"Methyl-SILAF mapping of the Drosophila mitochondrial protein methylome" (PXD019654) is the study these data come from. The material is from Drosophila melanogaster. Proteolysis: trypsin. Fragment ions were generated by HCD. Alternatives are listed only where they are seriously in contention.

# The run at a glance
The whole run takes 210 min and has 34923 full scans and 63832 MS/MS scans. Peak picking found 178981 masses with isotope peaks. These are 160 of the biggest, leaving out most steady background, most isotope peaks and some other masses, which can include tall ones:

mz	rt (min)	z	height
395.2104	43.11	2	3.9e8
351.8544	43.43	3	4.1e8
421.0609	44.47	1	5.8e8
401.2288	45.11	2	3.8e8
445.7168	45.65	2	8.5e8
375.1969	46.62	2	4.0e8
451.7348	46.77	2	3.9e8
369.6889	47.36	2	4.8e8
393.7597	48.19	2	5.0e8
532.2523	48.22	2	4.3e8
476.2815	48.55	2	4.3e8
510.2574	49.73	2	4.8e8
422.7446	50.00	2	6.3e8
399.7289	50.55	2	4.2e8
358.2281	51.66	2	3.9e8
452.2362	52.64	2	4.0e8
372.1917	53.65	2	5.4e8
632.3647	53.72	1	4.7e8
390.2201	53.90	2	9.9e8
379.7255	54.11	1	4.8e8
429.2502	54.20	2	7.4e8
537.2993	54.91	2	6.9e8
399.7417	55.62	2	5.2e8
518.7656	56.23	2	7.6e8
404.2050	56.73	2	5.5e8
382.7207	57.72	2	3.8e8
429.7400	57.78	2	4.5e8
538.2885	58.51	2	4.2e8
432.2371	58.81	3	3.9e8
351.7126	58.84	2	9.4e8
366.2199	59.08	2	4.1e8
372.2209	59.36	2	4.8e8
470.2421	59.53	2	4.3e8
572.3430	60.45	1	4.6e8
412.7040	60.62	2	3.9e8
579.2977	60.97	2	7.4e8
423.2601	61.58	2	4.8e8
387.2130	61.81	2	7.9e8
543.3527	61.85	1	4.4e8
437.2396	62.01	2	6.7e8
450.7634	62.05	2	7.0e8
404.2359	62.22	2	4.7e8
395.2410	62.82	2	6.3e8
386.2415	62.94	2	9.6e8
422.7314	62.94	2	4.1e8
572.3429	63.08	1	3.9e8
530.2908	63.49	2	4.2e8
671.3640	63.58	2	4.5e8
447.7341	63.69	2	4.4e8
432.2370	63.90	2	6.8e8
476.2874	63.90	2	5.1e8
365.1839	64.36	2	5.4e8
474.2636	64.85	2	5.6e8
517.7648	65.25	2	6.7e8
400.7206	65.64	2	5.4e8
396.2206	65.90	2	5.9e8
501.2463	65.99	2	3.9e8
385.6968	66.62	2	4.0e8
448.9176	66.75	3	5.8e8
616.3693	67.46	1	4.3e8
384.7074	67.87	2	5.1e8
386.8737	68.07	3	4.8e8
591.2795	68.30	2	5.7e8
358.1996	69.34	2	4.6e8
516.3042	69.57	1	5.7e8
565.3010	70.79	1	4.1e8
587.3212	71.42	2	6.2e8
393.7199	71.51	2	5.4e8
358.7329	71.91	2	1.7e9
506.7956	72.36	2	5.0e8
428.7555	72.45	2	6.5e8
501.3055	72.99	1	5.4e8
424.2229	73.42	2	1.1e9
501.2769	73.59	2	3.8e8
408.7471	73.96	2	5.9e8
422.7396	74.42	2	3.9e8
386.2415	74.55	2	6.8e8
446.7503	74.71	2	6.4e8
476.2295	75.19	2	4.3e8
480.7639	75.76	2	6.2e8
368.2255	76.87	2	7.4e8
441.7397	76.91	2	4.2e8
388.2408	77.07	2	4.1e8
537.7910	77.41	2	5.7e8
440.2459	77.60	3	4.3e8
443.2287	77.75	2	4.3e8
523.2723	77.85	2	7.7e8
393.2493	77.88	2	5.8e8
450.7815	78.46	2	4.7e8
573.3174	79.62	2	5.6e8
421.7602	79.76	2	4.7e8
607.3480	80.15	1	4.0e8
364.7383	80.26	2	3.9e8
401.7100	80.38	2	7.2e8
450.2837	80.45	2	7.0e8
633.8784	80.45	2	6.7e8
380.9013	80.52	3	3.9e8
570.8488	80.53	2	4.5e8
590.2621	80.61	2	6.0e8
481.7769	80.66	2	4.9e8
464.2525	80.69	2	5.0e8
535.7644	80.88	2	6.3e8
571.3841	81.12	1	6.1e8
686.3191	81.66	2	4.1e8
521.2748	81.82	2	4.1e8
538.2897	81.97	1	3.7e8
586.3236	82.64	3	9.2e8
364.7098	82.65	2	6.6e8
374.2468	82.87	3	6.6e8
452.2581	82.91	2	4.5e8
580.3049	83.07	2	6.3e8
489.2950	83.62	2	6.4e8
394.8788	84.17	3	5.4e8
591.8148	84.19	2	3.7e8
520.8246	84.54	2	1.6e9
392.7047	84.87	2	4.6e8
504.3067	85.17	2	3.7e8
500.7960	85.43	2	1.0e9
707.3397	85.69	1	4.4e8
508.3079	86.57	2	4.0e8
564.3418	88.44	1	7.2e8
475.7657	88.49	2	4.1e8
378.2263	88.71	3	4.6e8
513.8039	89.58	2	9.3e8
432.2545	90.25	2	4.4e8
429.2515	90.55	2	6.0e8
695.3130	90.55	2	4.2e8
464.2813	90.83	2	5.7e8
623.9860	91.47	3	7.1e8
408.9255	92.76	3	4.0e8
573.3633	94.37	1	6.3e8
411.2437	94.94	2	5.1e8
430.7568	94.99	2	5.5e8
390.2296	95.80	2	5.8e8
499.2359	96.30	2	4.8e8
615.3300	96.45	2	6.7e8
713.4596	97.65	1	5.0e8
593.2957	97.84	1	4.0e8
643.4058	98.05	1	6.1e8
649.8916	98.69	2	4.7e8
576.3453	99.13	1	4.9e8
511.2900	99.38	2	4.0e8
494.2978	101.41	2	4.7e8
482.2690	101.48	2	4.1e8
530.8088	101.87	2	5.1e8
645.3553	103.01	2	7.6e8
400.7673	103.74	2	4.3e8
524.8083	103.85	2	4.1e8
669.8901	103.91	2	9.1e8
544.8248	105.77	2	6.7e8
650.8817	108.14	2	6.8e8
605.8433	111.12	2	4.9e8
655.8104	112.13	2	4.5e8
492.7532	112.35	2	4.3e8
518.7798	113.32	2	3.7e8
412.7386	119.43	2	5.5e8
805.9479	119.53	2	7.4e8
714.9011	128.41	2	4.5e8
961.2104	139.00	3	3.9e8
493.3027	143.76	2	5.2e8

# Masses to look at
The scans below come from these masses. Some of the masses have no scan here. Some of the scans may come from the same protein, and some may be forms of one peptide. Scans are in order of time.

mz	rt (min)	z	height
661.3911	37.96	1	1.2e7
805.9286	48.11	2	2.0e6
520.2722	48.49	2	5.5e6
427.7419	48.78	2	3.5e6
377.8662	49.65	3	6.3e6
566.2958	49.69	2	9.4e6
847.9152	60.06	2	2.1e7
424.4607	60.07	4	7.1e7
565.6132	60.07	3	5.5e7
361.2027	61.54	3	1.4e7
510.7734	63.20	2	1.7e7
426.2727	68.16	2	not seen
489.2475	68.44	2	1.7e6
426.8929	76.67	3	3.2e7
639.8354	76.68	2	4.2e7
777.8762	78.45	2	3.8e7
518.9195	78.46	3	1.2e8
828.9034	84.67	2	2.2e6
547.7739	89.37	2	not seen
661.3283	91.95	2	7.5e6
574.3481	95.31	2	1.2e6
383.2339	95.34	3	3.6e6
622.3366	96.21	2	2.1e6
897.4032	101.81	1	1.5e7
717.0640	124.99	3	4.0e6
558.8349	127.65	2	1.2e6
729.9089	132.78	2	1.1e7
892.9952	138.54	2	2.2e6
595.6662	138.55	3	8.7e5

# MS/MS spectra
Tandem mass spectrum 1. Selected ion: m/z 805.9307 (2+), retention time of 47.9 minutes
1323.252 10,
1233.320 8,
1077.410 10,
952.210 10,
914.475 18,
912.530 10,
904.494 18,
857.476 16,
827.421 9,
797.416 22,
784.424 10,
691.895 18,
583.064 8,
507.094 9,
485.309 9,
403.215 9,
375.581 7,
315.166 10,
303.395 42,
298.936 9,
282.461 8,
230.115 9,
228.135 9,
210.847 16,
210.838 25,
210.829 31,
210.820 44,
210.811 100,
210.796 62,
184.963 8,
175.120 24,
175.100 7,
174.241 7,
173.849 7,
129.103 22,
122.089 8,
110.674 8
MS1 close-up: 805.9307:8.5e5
Best match: no confident match

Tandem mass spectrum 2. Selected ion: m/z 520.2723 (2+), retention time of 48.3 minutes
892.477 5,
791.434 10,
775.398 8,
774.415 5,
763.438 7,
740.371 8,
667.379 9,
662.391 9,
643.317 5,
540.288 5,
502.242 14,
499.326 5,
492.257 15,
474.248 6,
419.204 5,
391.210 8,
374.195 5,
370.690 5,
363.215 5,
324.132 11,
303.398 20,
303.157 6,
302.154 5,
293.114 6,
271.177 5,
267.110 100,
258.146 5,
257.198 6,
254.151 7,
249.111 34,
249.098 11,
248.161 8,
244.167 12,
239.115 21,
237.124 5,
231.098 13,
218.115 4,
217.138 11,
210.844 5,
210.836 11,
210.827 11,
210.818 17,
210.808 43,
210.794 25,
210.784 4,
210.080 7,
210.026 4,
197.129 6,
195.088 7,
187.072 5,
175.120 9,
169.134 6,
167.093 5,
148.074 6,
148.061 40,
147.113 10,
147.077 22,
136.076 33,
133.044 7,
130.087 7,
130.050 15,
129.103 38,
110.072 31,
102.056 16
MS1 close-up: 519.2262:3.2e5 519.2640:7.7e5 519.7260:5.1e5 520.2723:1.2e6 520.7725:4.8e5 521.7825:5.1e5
Best match: KKELYETE 99%
Ion assignments: 102.06 = immonium E; 130.05 = y1-18; 136.08 = immonium Y; 148.06 = y1; 231.10 = y2-18; 249.11 = y2; 257.20 = b2; 499.33 = b4; 662.39 = b5; 763.44 = a6; 791.43 = b6; 892.48 = b7

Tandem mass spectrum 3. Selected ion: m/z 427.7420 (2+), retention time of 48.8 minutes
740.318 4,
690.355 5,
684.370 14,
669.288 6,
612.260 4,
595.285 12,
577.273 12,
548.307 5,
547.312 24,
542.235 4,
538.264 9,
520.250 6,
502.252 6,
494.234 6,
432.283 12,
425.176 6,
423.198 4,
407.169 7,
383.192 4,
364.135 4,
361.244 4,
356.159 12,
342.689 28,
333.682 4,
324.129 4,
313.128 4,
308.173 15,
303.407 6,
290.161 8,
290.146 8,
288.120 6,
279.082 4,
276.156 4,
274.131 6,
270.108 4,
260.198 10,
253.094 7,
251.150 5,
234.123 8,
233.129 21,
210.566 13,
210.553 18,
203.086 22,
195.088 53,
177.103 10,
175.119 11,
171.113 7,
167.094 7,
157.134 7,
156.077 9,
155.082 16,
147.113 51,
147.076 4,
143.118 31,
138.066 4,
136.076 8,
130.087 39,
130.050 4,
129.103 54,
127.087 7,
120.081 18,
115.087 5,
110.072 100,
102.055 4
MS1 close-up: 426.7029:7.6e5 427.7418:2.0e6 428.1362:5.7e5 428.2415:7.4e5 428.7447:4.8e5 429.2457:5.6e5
Best match: KYMATIK 35%
Ion assignments: 129.10 = y1-18; 130.09 = y1-17; 136.08 = immonium Y; 147.11 = y1; 260.20 = y2; 361.24 = y3; 423.20 = b3; 432.28 = y4; 494.23 = b4; 577.27 = b5-18; 595.29 = b5; 690.36 = b6-18

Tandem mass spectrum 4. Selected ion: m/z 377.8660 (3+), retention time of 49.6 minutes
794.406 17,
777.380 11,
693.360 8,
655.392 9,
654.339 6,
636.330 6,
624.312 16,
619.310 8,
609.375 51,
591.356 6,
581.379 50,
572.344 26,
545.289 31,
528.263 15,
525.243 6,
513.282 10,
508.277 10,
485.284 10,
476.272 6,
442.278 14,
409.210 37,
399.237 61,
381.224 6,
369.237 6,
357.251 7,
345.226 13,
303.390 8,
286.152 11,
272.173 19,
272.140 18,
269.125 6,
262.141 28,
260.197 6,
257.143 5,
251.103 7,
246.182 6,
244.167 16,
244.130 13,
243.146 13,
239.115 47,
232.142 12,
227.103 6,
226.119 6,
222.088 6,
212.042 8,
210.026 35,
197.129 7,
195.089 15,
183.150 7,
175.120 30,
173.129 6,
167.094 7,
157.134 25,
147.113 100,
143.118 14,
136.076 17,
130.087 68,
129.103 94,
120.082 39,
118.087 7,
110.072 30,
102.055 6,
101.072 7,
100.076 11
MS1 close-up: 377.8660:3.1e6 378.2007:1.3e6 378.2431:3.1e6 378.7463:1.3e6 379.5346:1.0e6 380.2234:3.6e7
Best match: VTHTGQVFDK 99%
Ion assignments: 101.07 = immonium Q; 110.07 = immonium H; 120.08 = immonium F; 129.10 = y1-18; 130.09 = y1-17; 147.11 = y1; 173.13 = a2; 244.13 = y2-18; 262.14 = y2; 409.21 = y3; 508.28 = y4; 619.31 = y5-17; 624.31 = b6; 693.36 = y6; 777.38 = y7-17; 794.41 = y7

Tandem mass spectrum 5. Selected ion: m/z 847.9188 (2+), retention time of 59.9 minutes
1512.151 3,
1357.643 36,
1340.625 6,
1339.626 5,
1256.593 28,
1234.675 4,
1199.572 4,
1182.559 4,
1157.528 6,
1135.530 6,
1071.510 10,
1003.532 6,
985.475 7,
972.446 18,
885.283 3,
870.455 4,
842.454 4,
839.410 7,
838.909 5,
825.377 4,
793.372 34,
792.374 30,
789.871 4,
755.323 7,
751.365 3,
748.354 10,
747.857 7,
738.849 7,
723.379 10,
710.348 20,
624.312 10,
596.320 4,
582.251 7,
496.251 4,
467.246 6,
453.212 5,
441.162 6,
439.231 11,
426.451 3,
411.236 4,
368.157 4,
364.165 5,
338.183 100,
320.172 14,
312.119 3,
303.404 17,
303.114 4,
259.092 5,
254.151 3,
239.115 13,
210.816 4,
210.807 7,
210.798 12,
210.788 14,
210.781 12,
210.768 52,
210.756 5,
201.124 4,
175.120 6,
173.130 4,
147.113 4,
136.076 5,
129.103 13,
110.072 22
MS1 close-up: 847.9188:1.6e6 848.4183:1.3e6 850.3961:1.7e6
Against scan 4, the neutral mass is about 563.25 Da heavier. Shared peaks include scan 4's b6. Shifted by that mass: that scan's y1 to 710.35 (y5 here), y2 to 825.38 (y6 here), y3 to 972.45 (y7 here), y4 to 1071.51 (y8 here), y6 to 1256.59 (y10 here).
Best match: VTHTGQVFDKEDYR 90%
Ion assignments: 110.07 = immonium H; 136.08 = immonium Y; 173.13 = a2; 175.12 = y1; 201.12 = b2; 239.12 = internal-TH; 320.17 = b3-18; 338.18 = b3; 411.24 = a4; 439.23 = b4; 453.21 = y3; 496.25 = b5; 582.25 = y4; 596.32 = a6; 624.31 = b6; 710.35 = y5; 723.38 = b7; 738.85 = y12-18^2+; 747.86 = y12^2+; 748.35 = y12^2+ isotope; 789.87 = y13-17^2+; 825.38 = y6; 838.91 = prec-18^2+; 839.41 = prec-18^2+ isotope; 842.45 = a8; 870.46 = b8; 972.45 = y7; 985.48 = b9; 1071.51 = y8; 1182.56 = y9-17; 1199.57 = y9; 1256.59 = y10; 1339.63 = b12-18; 1340.63 = b12-17; 1357.64 = b12

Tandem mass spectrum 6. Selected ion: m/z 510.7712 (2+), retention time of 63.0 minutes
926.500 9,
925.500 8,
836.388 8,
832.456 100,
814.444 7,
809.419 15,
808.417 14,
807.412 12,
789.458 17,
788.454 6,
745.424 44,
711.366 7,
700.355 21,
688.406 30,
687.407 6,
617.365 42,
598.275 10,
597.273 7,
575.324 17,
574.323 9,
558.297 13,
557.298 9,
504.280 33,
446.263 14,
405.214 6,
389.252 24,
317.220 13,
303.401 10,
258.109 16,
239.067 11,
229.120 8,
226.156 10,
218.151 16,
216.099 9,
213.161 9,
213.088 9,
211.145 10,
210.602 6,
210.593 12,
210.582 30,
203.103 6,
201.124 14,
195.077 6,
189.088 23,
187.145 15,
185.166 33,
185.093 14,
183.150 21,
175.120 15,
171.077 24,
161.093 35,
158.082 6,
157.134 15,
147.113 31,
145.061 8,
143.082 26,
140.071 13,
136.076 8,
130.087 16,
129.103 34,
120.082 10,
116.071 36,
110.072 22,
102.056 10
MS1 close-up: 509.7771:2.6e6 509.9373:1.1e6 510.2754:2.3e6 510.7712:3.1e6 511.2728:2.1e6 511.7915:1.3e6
Best match: STSGAIDTLR 99%
Ion assignments: 161.09 = a2; 171.08 = b2-18; 175.12 = y1; 189.09 = b2; 216.10 = internal-SGA; 258.11 = b3-18; 389.25 = y3; 504.28 = y4; 617.37 = y5; 688.41 = y6; 745.42 = y7; 814.44 = y8-18; 832.46 = y8

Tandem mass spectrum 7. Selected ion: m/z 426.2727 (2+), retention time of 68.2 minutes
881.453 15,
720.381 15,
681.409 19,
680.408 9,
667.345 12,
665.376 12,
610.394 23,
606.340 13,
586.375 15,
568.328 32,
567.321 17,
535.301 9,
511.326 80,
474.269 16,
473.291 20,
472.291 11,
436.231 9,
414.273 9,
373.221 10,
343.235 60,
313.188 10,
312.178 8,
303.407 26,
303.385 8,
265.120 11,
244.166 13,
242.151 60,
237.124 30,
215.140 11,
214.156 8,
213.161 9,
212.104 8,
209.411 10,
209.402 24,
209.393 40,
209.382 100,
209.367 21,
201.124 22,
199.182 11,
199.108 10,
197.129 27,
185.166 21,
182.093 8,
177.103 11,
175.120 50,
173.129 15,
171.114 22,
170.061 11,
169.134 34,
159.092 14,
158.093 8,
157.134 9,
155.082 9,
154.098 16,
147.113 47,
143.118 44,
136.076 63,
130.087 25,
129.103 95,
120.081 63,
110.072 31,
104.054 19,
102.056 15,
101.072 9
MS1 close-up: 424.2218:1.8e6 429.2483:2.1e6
Best match: AGIVPAPVK 99%
Ion assignments: 101.07 = a2; 129.10 = y1-18; 130.09 = y1-17; 147.11 = y1; 214.16 = a3; 242.15 = b3; 343.24 = y3; 414.27 = y4; 511.33 = y5; 610.39 = y6

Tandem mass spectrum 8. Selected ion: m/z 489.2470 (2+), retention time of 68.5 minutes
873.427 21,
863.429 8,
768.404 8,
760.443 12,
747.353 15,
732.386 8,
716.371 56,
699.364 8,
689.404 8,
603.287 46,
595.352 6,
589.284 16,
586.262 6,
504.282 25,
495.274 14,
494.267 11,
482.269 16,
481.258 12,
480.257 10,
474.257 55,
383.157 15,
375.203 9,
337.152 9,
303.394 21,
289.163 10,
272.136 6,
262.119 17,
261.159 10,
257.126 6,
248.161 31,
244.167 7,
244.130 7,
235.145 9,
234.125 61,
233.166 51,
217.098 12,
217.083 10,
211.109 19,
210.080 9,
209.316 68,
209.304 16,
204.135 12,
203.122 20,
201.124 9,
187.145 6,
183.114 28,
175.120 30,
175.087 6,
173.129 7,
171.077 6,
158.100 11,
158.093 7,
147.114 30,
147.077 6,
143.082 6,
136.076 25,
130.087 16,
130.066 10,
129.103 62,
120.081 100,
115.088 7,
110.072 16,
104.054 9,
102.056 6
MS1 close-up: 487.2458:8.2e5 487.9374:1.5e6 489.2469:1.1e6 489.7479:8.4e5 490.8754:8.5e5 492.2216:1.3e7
Best match: NFLNAENR 98%
Ion assignments: 102.06 = immonium E; 120.08 = immonium F; 158.09 = y1-17; 175.12 = y1; 234.13 = a2; 262.12 = b2; 272.14 = y2-17; 289.16 = y2; 375.20 = b3; 586.26 = y5-17; 603.29 = y5; 716.37 = y6

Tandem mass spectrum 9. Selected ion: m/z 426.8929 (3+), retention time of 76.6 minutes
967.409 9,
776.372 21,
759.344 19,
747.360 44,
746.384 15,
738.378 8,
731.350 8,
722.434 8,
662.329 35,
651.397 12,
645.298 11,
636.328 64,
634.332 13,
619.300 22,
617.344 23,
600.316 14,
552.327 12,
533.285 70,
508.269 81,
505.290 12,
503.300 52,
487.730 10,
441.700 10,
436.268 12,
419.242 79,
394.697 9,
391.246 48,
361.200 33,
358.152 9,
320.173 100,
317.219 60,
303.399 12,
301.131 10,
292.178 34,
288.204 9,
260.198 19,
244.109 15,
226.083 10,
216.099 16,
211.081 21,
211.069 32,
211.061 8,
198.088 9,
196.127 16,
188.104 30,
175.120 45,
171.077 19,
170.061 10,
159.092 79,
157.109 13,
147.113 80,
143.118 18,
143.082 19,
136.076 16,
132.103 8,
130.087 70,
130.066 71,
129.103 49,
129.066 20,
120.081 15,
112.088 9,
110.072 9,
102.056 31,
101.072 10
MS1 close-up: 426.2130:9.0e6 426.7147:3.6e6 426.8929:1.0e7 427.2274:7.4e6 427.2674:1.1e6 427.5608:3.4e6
Best match: RYVNENWGIK 99%
Ion assignments: 102.06 = immonium E; 112.09 = immonium R-17; 129.10 = y1-18; 130.09 = y1-17; 136.08 = immonium Y; 147.11 = y1; 159.09 = immonium W; 244.11 = internal-WG; 260.20 = y2; 292.18 = a2; 301.13 = internal-NW; 317.22 = y3; 320.17 = b2; 358.15 = internal-NWG; 391.25 = a3; 419.24 = b3; 503.30 = y4; 505.29 = a4; 533.29 = b4; 600.32 = y5-17; 617.34 = y5; 634.33 = a5; 645.30 = b5-17; 662.33 = b5; 746.38 = y6; 759.34 = b6-17; 776.37 = b6

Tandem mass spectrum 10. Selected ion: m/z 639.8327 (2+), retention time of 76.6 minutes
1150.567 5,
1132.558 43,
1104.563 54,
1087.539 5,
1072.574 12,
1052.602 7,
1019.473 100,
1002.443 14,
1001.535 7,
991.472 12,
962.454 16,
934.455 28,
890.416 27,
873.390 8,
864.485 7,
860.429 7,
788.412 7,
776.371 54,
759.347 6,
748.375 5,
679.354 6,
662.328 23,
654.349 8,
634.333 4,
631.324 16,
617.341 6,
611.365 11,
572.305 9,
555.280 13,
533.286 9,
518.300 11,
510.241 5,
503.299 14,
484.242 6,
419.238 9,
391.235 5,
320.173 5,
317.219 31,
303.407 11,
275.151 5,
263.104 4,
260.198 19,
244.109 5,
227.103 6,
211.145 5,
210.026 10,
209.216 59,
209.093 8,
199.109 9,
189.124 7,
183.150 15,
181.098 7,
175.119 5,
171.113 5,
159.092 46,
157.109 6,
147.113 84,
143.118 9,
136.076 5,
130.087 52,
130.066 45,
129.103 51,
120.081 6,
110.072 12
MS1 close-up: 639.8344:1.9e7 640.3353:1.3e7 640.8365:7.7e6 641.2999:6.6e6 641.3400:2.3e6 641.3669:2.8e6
The same neutral mass as scan 9, at another charge and at about the same time. Shared peaks include that scan's b4, b5, b6, y1, y2, y3, y4 and y5.
Best match: RYVNENWGIK 90%
Ion assignments: 129.10 = y1-18; 130.09 = y1-17; 136.08 = immonium Y; 143.12 = internal-GI-28; 147.11 = y1; 159.09 = immonium W; 171.11 = internal-GI; 244.11 = internal-WG; 260.20 = y2; 317.22 = y3; 320.17 = b2; 419.24 = b3; 503.30 = y4; 510.24 = b8^2+; 533.29 = b4; 617.34 = y5; 631.32 = prec-17^2+; 634.33 = a5; 662.33 = b5; 748.38 = a6; 759.35 = b6-17; 776.37 = b6; 860.43 = y7; 934.46 = a7; 962.45 = b7; 991.47 = a8; 1002.44 = b8-17; 1019.47 = b8; 1104.56 = a9; 1132.56 = b9

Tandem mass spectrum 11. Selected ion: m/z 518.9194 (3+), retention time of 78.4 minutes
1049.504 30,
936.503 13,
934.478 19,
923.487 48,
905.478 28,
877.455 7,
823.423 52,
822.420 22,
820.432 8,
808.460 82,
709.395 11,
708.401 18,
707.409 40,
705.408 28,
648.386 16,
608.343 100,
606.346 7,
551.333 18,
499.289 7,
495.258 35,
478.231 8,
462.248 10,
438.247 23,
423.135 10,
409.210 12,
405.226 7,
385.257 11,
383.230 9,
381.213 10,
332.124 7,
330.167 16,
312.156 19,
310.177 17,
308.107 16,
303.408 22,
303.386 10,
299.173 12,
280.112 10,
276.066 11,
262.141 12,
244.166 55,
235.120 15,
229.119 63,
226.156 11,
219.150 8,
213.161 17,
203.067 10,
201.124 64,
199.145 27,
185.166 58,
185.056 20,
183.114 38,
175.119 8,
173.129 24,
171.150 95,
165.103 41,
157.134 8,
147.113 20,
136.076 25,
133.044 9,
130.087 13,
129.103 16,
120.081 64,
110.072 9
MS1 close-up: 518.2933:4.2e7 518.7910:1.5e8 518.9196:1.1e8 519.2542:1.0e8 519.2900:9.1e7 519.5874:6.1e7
Best match: VVFC[Carbamidomethyl]DGGDGPLGHPK 99%
Ion assignments: 110.07 = immonium H; 120.08 = immonium F; 129.10 = y1-18; 130.09 = y1-17; 133.04 = immonium C(cam); 147.11 = y1; 171.15 = a2; 199.15 = b2; 226.16 = y2-18; 244.17 = y2; 405.23 = internal-PLGH; 423.14 = internal-FC[Carbamidomethyl]D; 438.25 = y4; 551.33 = y5; 648.39 = y6; 705.41 = y7; 820.43 = y8; 877.46 = y9; 934.48 = y10; 1049.50 = y11
Further peaks fit a co-eluting peptide: LDTVINAYK/2 at m/z 518.79, with 229.12 = b2; 310.18 = y2; 330.17 = b3; 381.21 = y3; 495.26 = y4; 608.34 = y5; 707.41 = y6; 808.46 = y7; 923.49 = y8

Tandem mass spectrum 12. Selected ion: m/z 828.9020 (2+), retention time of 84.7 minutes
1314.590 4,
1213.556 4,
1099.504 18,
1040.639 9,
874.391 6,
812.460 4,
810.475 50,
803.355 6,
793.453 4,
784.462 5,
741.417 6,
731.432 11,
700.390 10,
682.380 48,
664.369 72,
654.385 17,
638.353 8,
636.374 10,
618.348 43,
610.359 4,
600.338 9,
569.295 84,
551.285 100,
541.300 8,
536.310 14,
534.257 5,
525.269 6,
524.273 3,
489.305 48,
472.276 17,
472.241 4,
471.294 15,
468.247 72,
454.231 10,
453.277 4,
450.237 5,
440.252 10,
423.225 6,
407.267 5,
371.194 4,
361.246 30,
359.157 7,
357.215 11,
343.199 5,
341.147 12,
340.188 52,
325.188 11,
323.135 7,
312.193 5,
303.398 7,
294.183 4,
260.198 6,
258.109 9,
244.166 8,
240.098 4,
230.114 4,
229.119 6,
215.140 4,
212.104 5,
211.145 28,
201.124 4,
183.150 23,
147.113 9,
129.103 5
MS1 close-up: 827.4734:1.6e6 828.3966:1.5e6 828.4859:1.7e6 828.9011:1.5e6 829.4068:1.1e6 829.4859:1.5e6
Best match: EVLTNPQAGYYMNR as its M+1 isotope 60%
Ion assignments: 201.12 = a2; 229.12 = b2; 803.36 = y6; 874.39 = y7; 1099.50 = y9; 1213.56 = y10; 1314.59 = y11

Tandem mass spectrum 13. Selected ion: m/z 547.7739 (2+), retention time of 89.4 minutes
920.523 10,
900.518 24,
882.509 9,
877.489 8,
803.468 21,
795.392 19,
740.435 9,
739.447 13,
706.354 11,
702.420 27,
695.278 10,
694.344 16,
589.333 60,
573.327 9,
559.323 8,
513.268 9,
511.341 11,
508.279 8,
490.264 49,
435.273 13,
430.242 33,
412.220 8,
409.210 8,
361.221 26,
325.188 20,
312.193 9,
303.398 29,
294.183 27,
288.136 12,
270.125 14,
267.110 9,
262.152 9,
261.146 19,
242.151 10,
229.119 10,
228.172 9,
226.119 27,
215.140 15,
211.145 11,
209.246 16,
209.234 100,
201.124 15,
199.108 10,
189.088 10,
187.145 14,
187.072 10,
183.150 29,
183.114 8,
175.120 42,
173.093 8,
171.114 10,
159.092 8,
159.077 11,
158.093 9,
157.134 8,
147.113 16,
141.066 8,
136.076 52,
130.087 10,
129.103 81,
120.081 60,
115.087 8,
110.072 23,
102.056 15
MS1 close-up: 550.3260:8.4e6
Best match: ADLTADVDFK 99%
Ion assignments: 120.08 = immonium F; 129.10 = y1-18; 130.09 = y1-17; 147.11 = y1; 159.08 = a2; 187.07 = b2; 294.18 = y2; 409.21 = y3; 490.26 = y4-18; 508.28 = y4; 694.34 = y6; 795.39 = y7

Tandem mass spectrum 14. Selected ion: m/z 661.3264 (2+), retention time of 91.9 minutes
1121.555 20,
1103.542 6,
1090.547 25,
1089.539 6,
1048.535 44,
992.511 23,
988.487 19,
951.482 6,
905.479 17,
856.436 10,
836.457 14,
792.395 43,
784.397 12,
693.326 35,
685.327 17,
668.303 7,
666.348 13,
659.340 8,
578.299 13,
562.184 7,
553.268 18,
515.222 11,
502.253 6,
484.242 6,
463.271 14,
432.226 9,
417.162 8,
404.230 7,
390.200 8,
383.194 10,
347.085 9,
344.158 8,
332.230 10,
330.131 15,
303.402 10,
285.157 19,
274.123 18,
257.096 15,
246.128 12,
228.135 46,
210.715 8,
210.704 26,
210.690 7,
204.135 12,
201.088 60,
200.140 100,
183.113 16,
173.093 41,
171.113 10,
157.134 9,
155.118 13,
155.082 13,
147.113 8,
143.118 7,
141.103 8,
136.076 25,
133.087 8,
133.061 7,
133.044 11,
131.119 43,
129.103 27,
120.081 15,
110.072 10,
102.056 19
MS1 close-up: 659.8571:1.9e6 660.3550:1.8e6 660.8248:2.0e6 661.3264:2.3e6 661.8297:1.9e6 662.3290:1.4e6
Best match: LC[Carbamidomethyl]PDGLLYNEK 99%
Ion assignments: 102.06 = immonium E; 129.10 = y1-18; 133.04 = immonium C(cam); 136.08 = immonium Y; 147.11 = y1; 246.13 = a2; 274.12 = b2; 390.20 = y3; 553.27 = y4; 666.35 = y5; 836.46 = y7; 951.48 = y8; 1048.54 = y9

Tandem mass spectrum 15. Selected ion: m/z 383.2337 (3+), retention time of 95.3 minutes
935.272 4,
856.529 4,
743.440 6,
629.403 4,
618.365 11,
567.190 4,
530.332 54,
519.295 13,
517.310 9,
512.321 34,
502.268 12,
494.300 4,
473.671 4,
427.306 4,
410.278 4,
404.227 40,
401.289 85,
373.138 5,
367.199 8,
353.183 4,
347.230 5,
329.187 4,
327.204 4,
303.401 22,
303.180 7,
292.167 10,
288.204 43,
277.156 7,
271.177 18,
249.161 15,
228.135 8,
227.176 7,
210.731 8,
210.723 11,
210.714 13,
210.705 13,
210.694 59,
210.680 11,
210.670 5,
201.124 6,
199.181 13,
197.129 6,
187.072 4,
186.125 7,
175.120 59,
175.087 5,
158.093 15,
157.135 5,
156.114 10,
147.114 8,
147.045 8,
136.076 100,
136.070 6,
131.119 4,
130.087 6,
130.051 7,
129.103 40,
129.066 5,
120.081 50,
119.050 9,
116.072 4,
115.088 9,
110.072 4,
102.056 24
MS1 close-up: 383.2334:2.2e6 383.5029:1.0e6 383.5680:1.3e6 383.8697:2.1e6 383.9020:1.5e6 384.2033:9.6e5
Best match: YKINVEILR 99%
Ion assignments: 102.06 = immonium E; 136.08 = immonium Y; 158.09 = y1-17; 175.12 = y1; 199.18 = internal-IL-28; 227.18 = internal-IL; 228.14 = internal-IN; 271.18 = y2-17; 288.20 = y2; 292.17 = b2; 327.20 = internal-INV; 401.29 = y3; 502.27 = b4-17; 512.32 = y4-18; 519.30 = b4; 530.33 = y4; 618.37 = b5; 629.40 = y5; 743.44 = y6; 856.53 = y7

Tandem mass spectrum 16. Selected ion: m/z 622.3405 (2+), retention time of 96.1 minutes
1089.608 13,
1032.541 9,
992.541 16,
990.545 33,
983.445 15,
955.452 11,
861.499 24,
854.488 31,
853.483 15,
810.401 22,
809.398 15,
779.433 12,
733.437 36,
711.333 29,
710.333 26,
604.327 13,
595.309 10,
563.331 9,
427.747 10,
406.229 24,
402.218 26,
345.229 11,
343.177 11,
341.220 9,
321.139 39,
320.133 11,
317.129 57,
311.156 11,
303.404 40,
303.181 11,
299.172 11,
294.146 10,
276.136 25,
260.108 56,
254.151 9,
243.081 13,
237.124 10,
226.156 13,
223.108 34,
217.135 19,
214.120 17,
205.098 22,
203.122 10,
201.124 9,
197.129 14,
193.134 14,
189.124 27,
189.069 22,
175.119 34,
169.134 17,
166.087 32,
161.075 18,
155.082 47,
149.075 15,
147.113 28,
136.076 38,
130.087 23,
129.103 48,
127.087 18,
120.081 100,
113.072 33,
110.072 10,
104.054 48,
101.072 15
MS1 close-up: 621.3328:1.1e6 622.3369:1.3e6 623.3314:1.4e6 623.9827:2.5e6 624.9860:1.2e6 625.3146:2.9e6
Best match: GPVEQGLFLQR 90%
Ion assignments: 101.07 = immonium Q; 120.08 = immonium F; 127.09 = a2; 155.08 = b2; 175.12 = y1; 226.16 = a3; 254.15 = b3; 299.17 = internal-QGL; 303.18 = y2; 563.33 = y4; 733.44 = y6; 861.50 = y7; 990.55 = y8; 1089.61 = y9

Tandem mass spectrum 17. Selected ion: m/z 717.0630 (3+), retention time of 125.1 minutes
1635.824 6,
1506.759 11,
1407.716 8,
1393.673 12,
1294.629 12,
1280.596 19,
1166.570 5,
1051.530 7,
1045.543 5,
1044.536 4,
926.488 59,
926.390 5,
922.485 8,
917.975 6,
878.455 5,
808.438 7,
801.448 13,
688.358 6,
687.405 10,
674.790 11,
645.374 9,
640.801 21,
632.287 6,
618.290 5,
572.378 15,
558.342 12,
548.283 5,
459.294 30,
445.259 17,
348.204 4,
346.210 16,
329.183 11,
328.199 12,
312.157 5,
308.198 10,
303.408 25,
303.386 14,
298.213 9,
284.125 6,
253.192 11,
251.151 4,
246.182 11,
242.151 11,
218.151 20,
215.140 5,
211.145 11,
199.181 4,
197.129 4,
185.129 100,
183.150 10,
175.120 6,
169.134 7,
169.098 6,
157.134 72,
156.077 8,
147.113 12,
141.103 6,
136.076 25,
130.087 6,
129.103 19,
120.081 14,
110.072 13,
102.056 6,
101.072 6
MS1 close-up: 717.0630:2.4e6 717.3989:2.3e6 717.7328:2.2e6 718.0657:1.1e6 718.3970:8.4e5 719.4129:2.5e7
Best match: ALIPPLHLSYNENDILQAK 99%
Ion assignments: 101.07 = immonium Q; 102.06 = immonium E; 110.07 = immonium H; 129.10 = y1-18; 130.09 = y1-17; 136.08 = immonium Y; 147.11 = y1; 157.13 = a2; 183.15 = internal-IP-28; 185.13 = b2; 211.15 = internal-IP; 218.15 = y2; 242.15 = internal-LQ; 251.15 = internal-LH; 298.21 = b3; 308.20 = internal-IPP; 328.20 = y3-18; 329.18 = y3-17; 346.21 = y3; 348.20 = internal-PLH; 445.26 = internal-PPLH; 459.29 = y4; 558.34 = internal-PPLHL; 572.38 = y5; 645.37 = internal-PPLHLS; 687.41 = y6; 801.45 = y7; 917.98 = y16-17^2+; 926.49 = y16^2+; 1044.54 = y9; 1045.54 = y9 isotope; 1294.63 = y11; 1407.72 = y12

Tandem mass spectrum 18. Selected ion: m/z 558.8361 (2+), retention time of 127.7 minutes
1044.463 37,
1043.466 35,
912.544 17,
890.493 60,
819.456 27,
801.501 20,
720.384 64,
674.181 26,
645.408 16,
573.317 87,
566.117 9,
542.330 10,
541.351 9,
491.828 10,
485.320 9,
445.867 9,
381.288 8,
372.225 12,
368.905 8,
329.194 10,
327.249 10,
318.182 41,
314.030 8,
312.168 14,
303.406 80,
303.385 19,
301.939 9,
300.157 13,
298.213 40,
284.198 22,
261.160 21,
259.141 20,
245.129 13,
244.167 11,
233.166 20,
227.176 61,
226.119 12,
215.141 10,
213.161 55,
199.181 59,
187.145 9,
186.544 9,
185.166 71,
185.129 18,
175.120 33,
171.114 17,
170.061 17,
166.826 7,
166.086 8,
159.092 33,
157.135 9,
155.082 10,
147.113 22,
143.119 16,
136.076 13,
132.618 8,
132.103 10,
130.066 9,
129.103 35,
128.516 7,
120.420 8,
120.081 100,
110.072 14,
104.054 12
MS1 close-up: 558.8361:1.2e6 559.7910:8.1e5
Best match: ILAVFPFPGR 99%
Ion assignments: 120.08 = immonium F; 175.12 = y1; 199.18 = a2; 227.18 = b2; 284.20 = internal-LAV; 298.21 = b3; 312.17 = y3-17; 318.18 = internal-AVF; 329.19 = y3; 573.32 = y5; 720.38 = y6; 819.46 = y7; 890.49 = y8

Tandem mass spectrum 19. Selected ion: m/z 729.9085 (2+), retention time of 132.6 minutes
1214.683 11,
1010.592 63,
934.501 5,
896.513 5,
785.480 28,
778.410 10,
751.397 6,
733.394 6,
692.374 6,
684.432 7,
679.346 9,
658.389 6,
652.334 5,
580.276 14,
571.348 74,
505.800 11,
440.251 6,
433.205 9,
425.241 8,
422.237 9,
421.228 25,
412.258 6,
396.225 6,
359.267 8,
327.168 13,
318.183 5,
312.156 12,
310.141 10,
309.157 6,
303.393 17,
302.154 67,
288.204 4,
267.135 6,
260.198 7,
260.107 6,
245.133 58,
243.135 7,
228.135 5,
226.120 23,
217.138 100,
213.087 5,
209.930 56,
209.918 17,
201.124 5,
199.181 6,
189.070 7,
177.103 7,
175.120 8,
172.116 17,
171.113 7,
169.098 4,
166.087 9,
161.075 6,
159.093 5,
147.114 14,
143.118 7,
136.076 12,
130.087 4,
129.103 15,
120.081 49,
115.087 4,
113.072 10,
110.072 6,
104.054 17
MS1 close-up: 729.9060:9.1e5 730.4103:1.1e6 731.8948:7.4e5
Best match: MIGFPQTIPDVLK 99%
Ion assignments: 104.05 = immonium M; 120.08 = immonium F; 129.10 = y1-18; 130.09 = y1-17; 143.12 = internal-IG-28; 147.11 = y1; 171.11 = internal-IG; 213.09 = internal-PD; 217.14 = a2; 226.12 = internal-PQ; 245.13 = b2; 260.20 = y2; 302.15 = b3; 309.16 = internal-PQT-18; 312.16 = internal-PDV; 318.18 = internal-IGF; 327.17 = internal-PQT; 359.27 = y3; 425.24 = internal-IPDV; 440.25 = internal-PQTI; 505.80 = y9^2+; 571.35 = y5; 652.33 = internal-PQTIPD; 684.43 = y6; 785.48 = y7; 896.51 = y8-17; 1010.59 = y9; 1214.68 = y11

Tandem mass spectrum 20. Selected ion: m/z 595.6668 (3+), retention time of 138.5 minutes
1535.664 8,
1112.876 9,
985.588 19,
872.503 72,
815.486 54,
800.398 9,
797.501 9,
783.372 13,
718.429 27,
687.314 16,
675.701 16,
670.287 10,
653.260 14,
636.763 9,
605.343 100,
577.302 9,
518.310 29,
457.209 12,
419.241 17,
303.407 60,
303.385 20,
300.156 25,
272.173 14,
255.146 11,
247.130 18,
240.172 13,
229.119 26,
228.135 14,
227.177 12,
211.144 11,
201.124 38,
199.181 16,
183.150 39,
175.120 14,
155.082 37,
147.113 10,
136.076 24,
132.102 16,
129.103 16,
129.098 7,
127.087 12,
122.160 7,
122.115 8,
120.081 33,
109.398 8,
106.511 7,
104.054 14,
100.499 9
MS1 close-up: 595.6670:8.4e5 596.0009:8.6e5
Best match: LNNDMVLIGPISVFPR 99%
Ion assignments: 104.05 = immonium M; 120.08 = immonium F; 127.09 = internal-GP-28; 155.08 = internal-GP; 175.12 = y1; 183.15 = internal-PI-28; 199.18 = internal-LI-28; 201.12 = internal-IS; 211.14 = internal-PI; 227.18 = internal-LI; 228.14 = b2; 255.15 = y2-17; 272.17 = y2; 419.24 = y3; 457.21 = b4; 518.31 = y4; 605.34 = y5; 670.29 = b6-17; 687.31 = b6; 718.43 = y6; 783.37 = b7-17; 800.40 = b7; 815.49 = y7; 872.50 = y8; 985.59 = y9

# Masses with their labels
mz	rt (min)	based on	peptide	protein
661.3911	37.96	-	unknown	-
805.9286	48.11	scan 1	unknown	-
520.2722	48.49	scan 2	KKELYETE	NdufAF3
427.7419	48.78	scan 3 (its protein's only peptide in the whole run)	KYMATIK (only a guess)	LD24381p1 (N0A2N3), if the peptide is right (rests on one peptide)
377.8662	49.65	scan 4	VTHTGQVFDK	ND-13A
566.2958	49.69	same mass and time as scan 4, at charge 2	VTHTGQVFDK	ND-13A
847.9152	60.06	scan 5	VTHTGQVFDKEDYR	ND-13A
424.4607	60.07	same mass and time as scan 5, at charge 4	VTHTGQVFDKEDYR	ND-13A
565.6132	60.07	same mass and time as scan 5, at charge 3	VTHTGQVFDKEDYR	ND-13A
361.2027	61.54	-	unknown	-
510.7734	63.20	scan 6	STSGAIDTLR	mRRF1
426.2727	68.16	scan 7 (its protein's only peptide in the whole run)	AGIVPAPVK	EG:171D11.2 (rests on one peptide)
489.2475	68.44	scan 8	NFLNAENR	NdufAF3
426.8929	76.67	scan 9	RYVNENWGIK	ND-13A
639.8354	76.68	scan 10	RYVNENWGIK	ND-13A
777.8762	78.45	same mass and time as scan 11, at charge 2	VVFC[Carbamidomethyl]DGGDGPLGHPK	ND-13A
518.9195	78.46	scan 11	VVFC[Carbamidomethyl]DGGDGPLGHPK	ND-13A
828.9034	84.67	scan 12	EVLTNPQAGYYMNR as its M+1 isotope (uncertain)	CG17726, if the peptide is right
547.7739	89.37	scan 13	ADLTADVDFK	CG17726
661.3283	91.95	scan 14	LC[Carbamidomethyl]PDGLLYNEK	obst-E
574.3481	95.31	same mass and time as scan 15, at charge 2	YKINVEILR	NdufAF3
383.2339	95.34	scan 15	YKINVEILR	NdufAF3
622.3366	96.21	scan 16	GPVEQGLFLQR	CG17726
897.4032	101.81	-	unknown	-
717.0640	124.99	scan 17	ALIPPLHLSYNENDILQAK	NdufAF3
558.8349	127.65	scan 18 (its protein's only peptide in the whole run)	ILAVFPFPGR	Ugt35A1 (rests on one peptide)
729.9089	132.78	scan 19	MIGFPQTIPDVLK	mRRF1
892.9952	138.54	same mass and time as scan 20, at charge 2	LNNDMVLIGPISVFPR	NdufAF3
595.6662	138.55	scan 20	LNNDMVLIGPISVFPR	NdufAF3

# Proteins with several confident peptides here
- Scans 2, 8, 15, 17 and 20: 5 peptides of NADH dehydrogenase [ubiquinone] 1 alpha subcomplex assembly factor 3 (NdufAF3, Q9W1H9). These scans cover residues 69-84, 139-147, 156-163, 168-186 and 189-196 of its 196 residues.
- Scans 4, 5, 9, 10 and 11: 4 peptides of NADH dehydrogenase [ubiquinone] iron-sulfur protein 6, mitochondrial (ND-13A, Q9VMU0). These scans cover residues 39-52, 61-70 and 84-98 of its 126 residues.
- Scans 6 and 19: 2 peptides of Ribosome-recycling factor, mitochondrial (mRRF1, Q8T0M6). These scans cover residues 103-112 and 140-152 of its 254 residues.
- Scans 13 and 16: 2 peptides of Protein arginine methyltransferase NDUFAF7 homolog, mitochondrial (CG17726, Q9VGR2). These scans cover residues 340-349 and 365-375 of its 437 residues. Scan 12 may belong here too.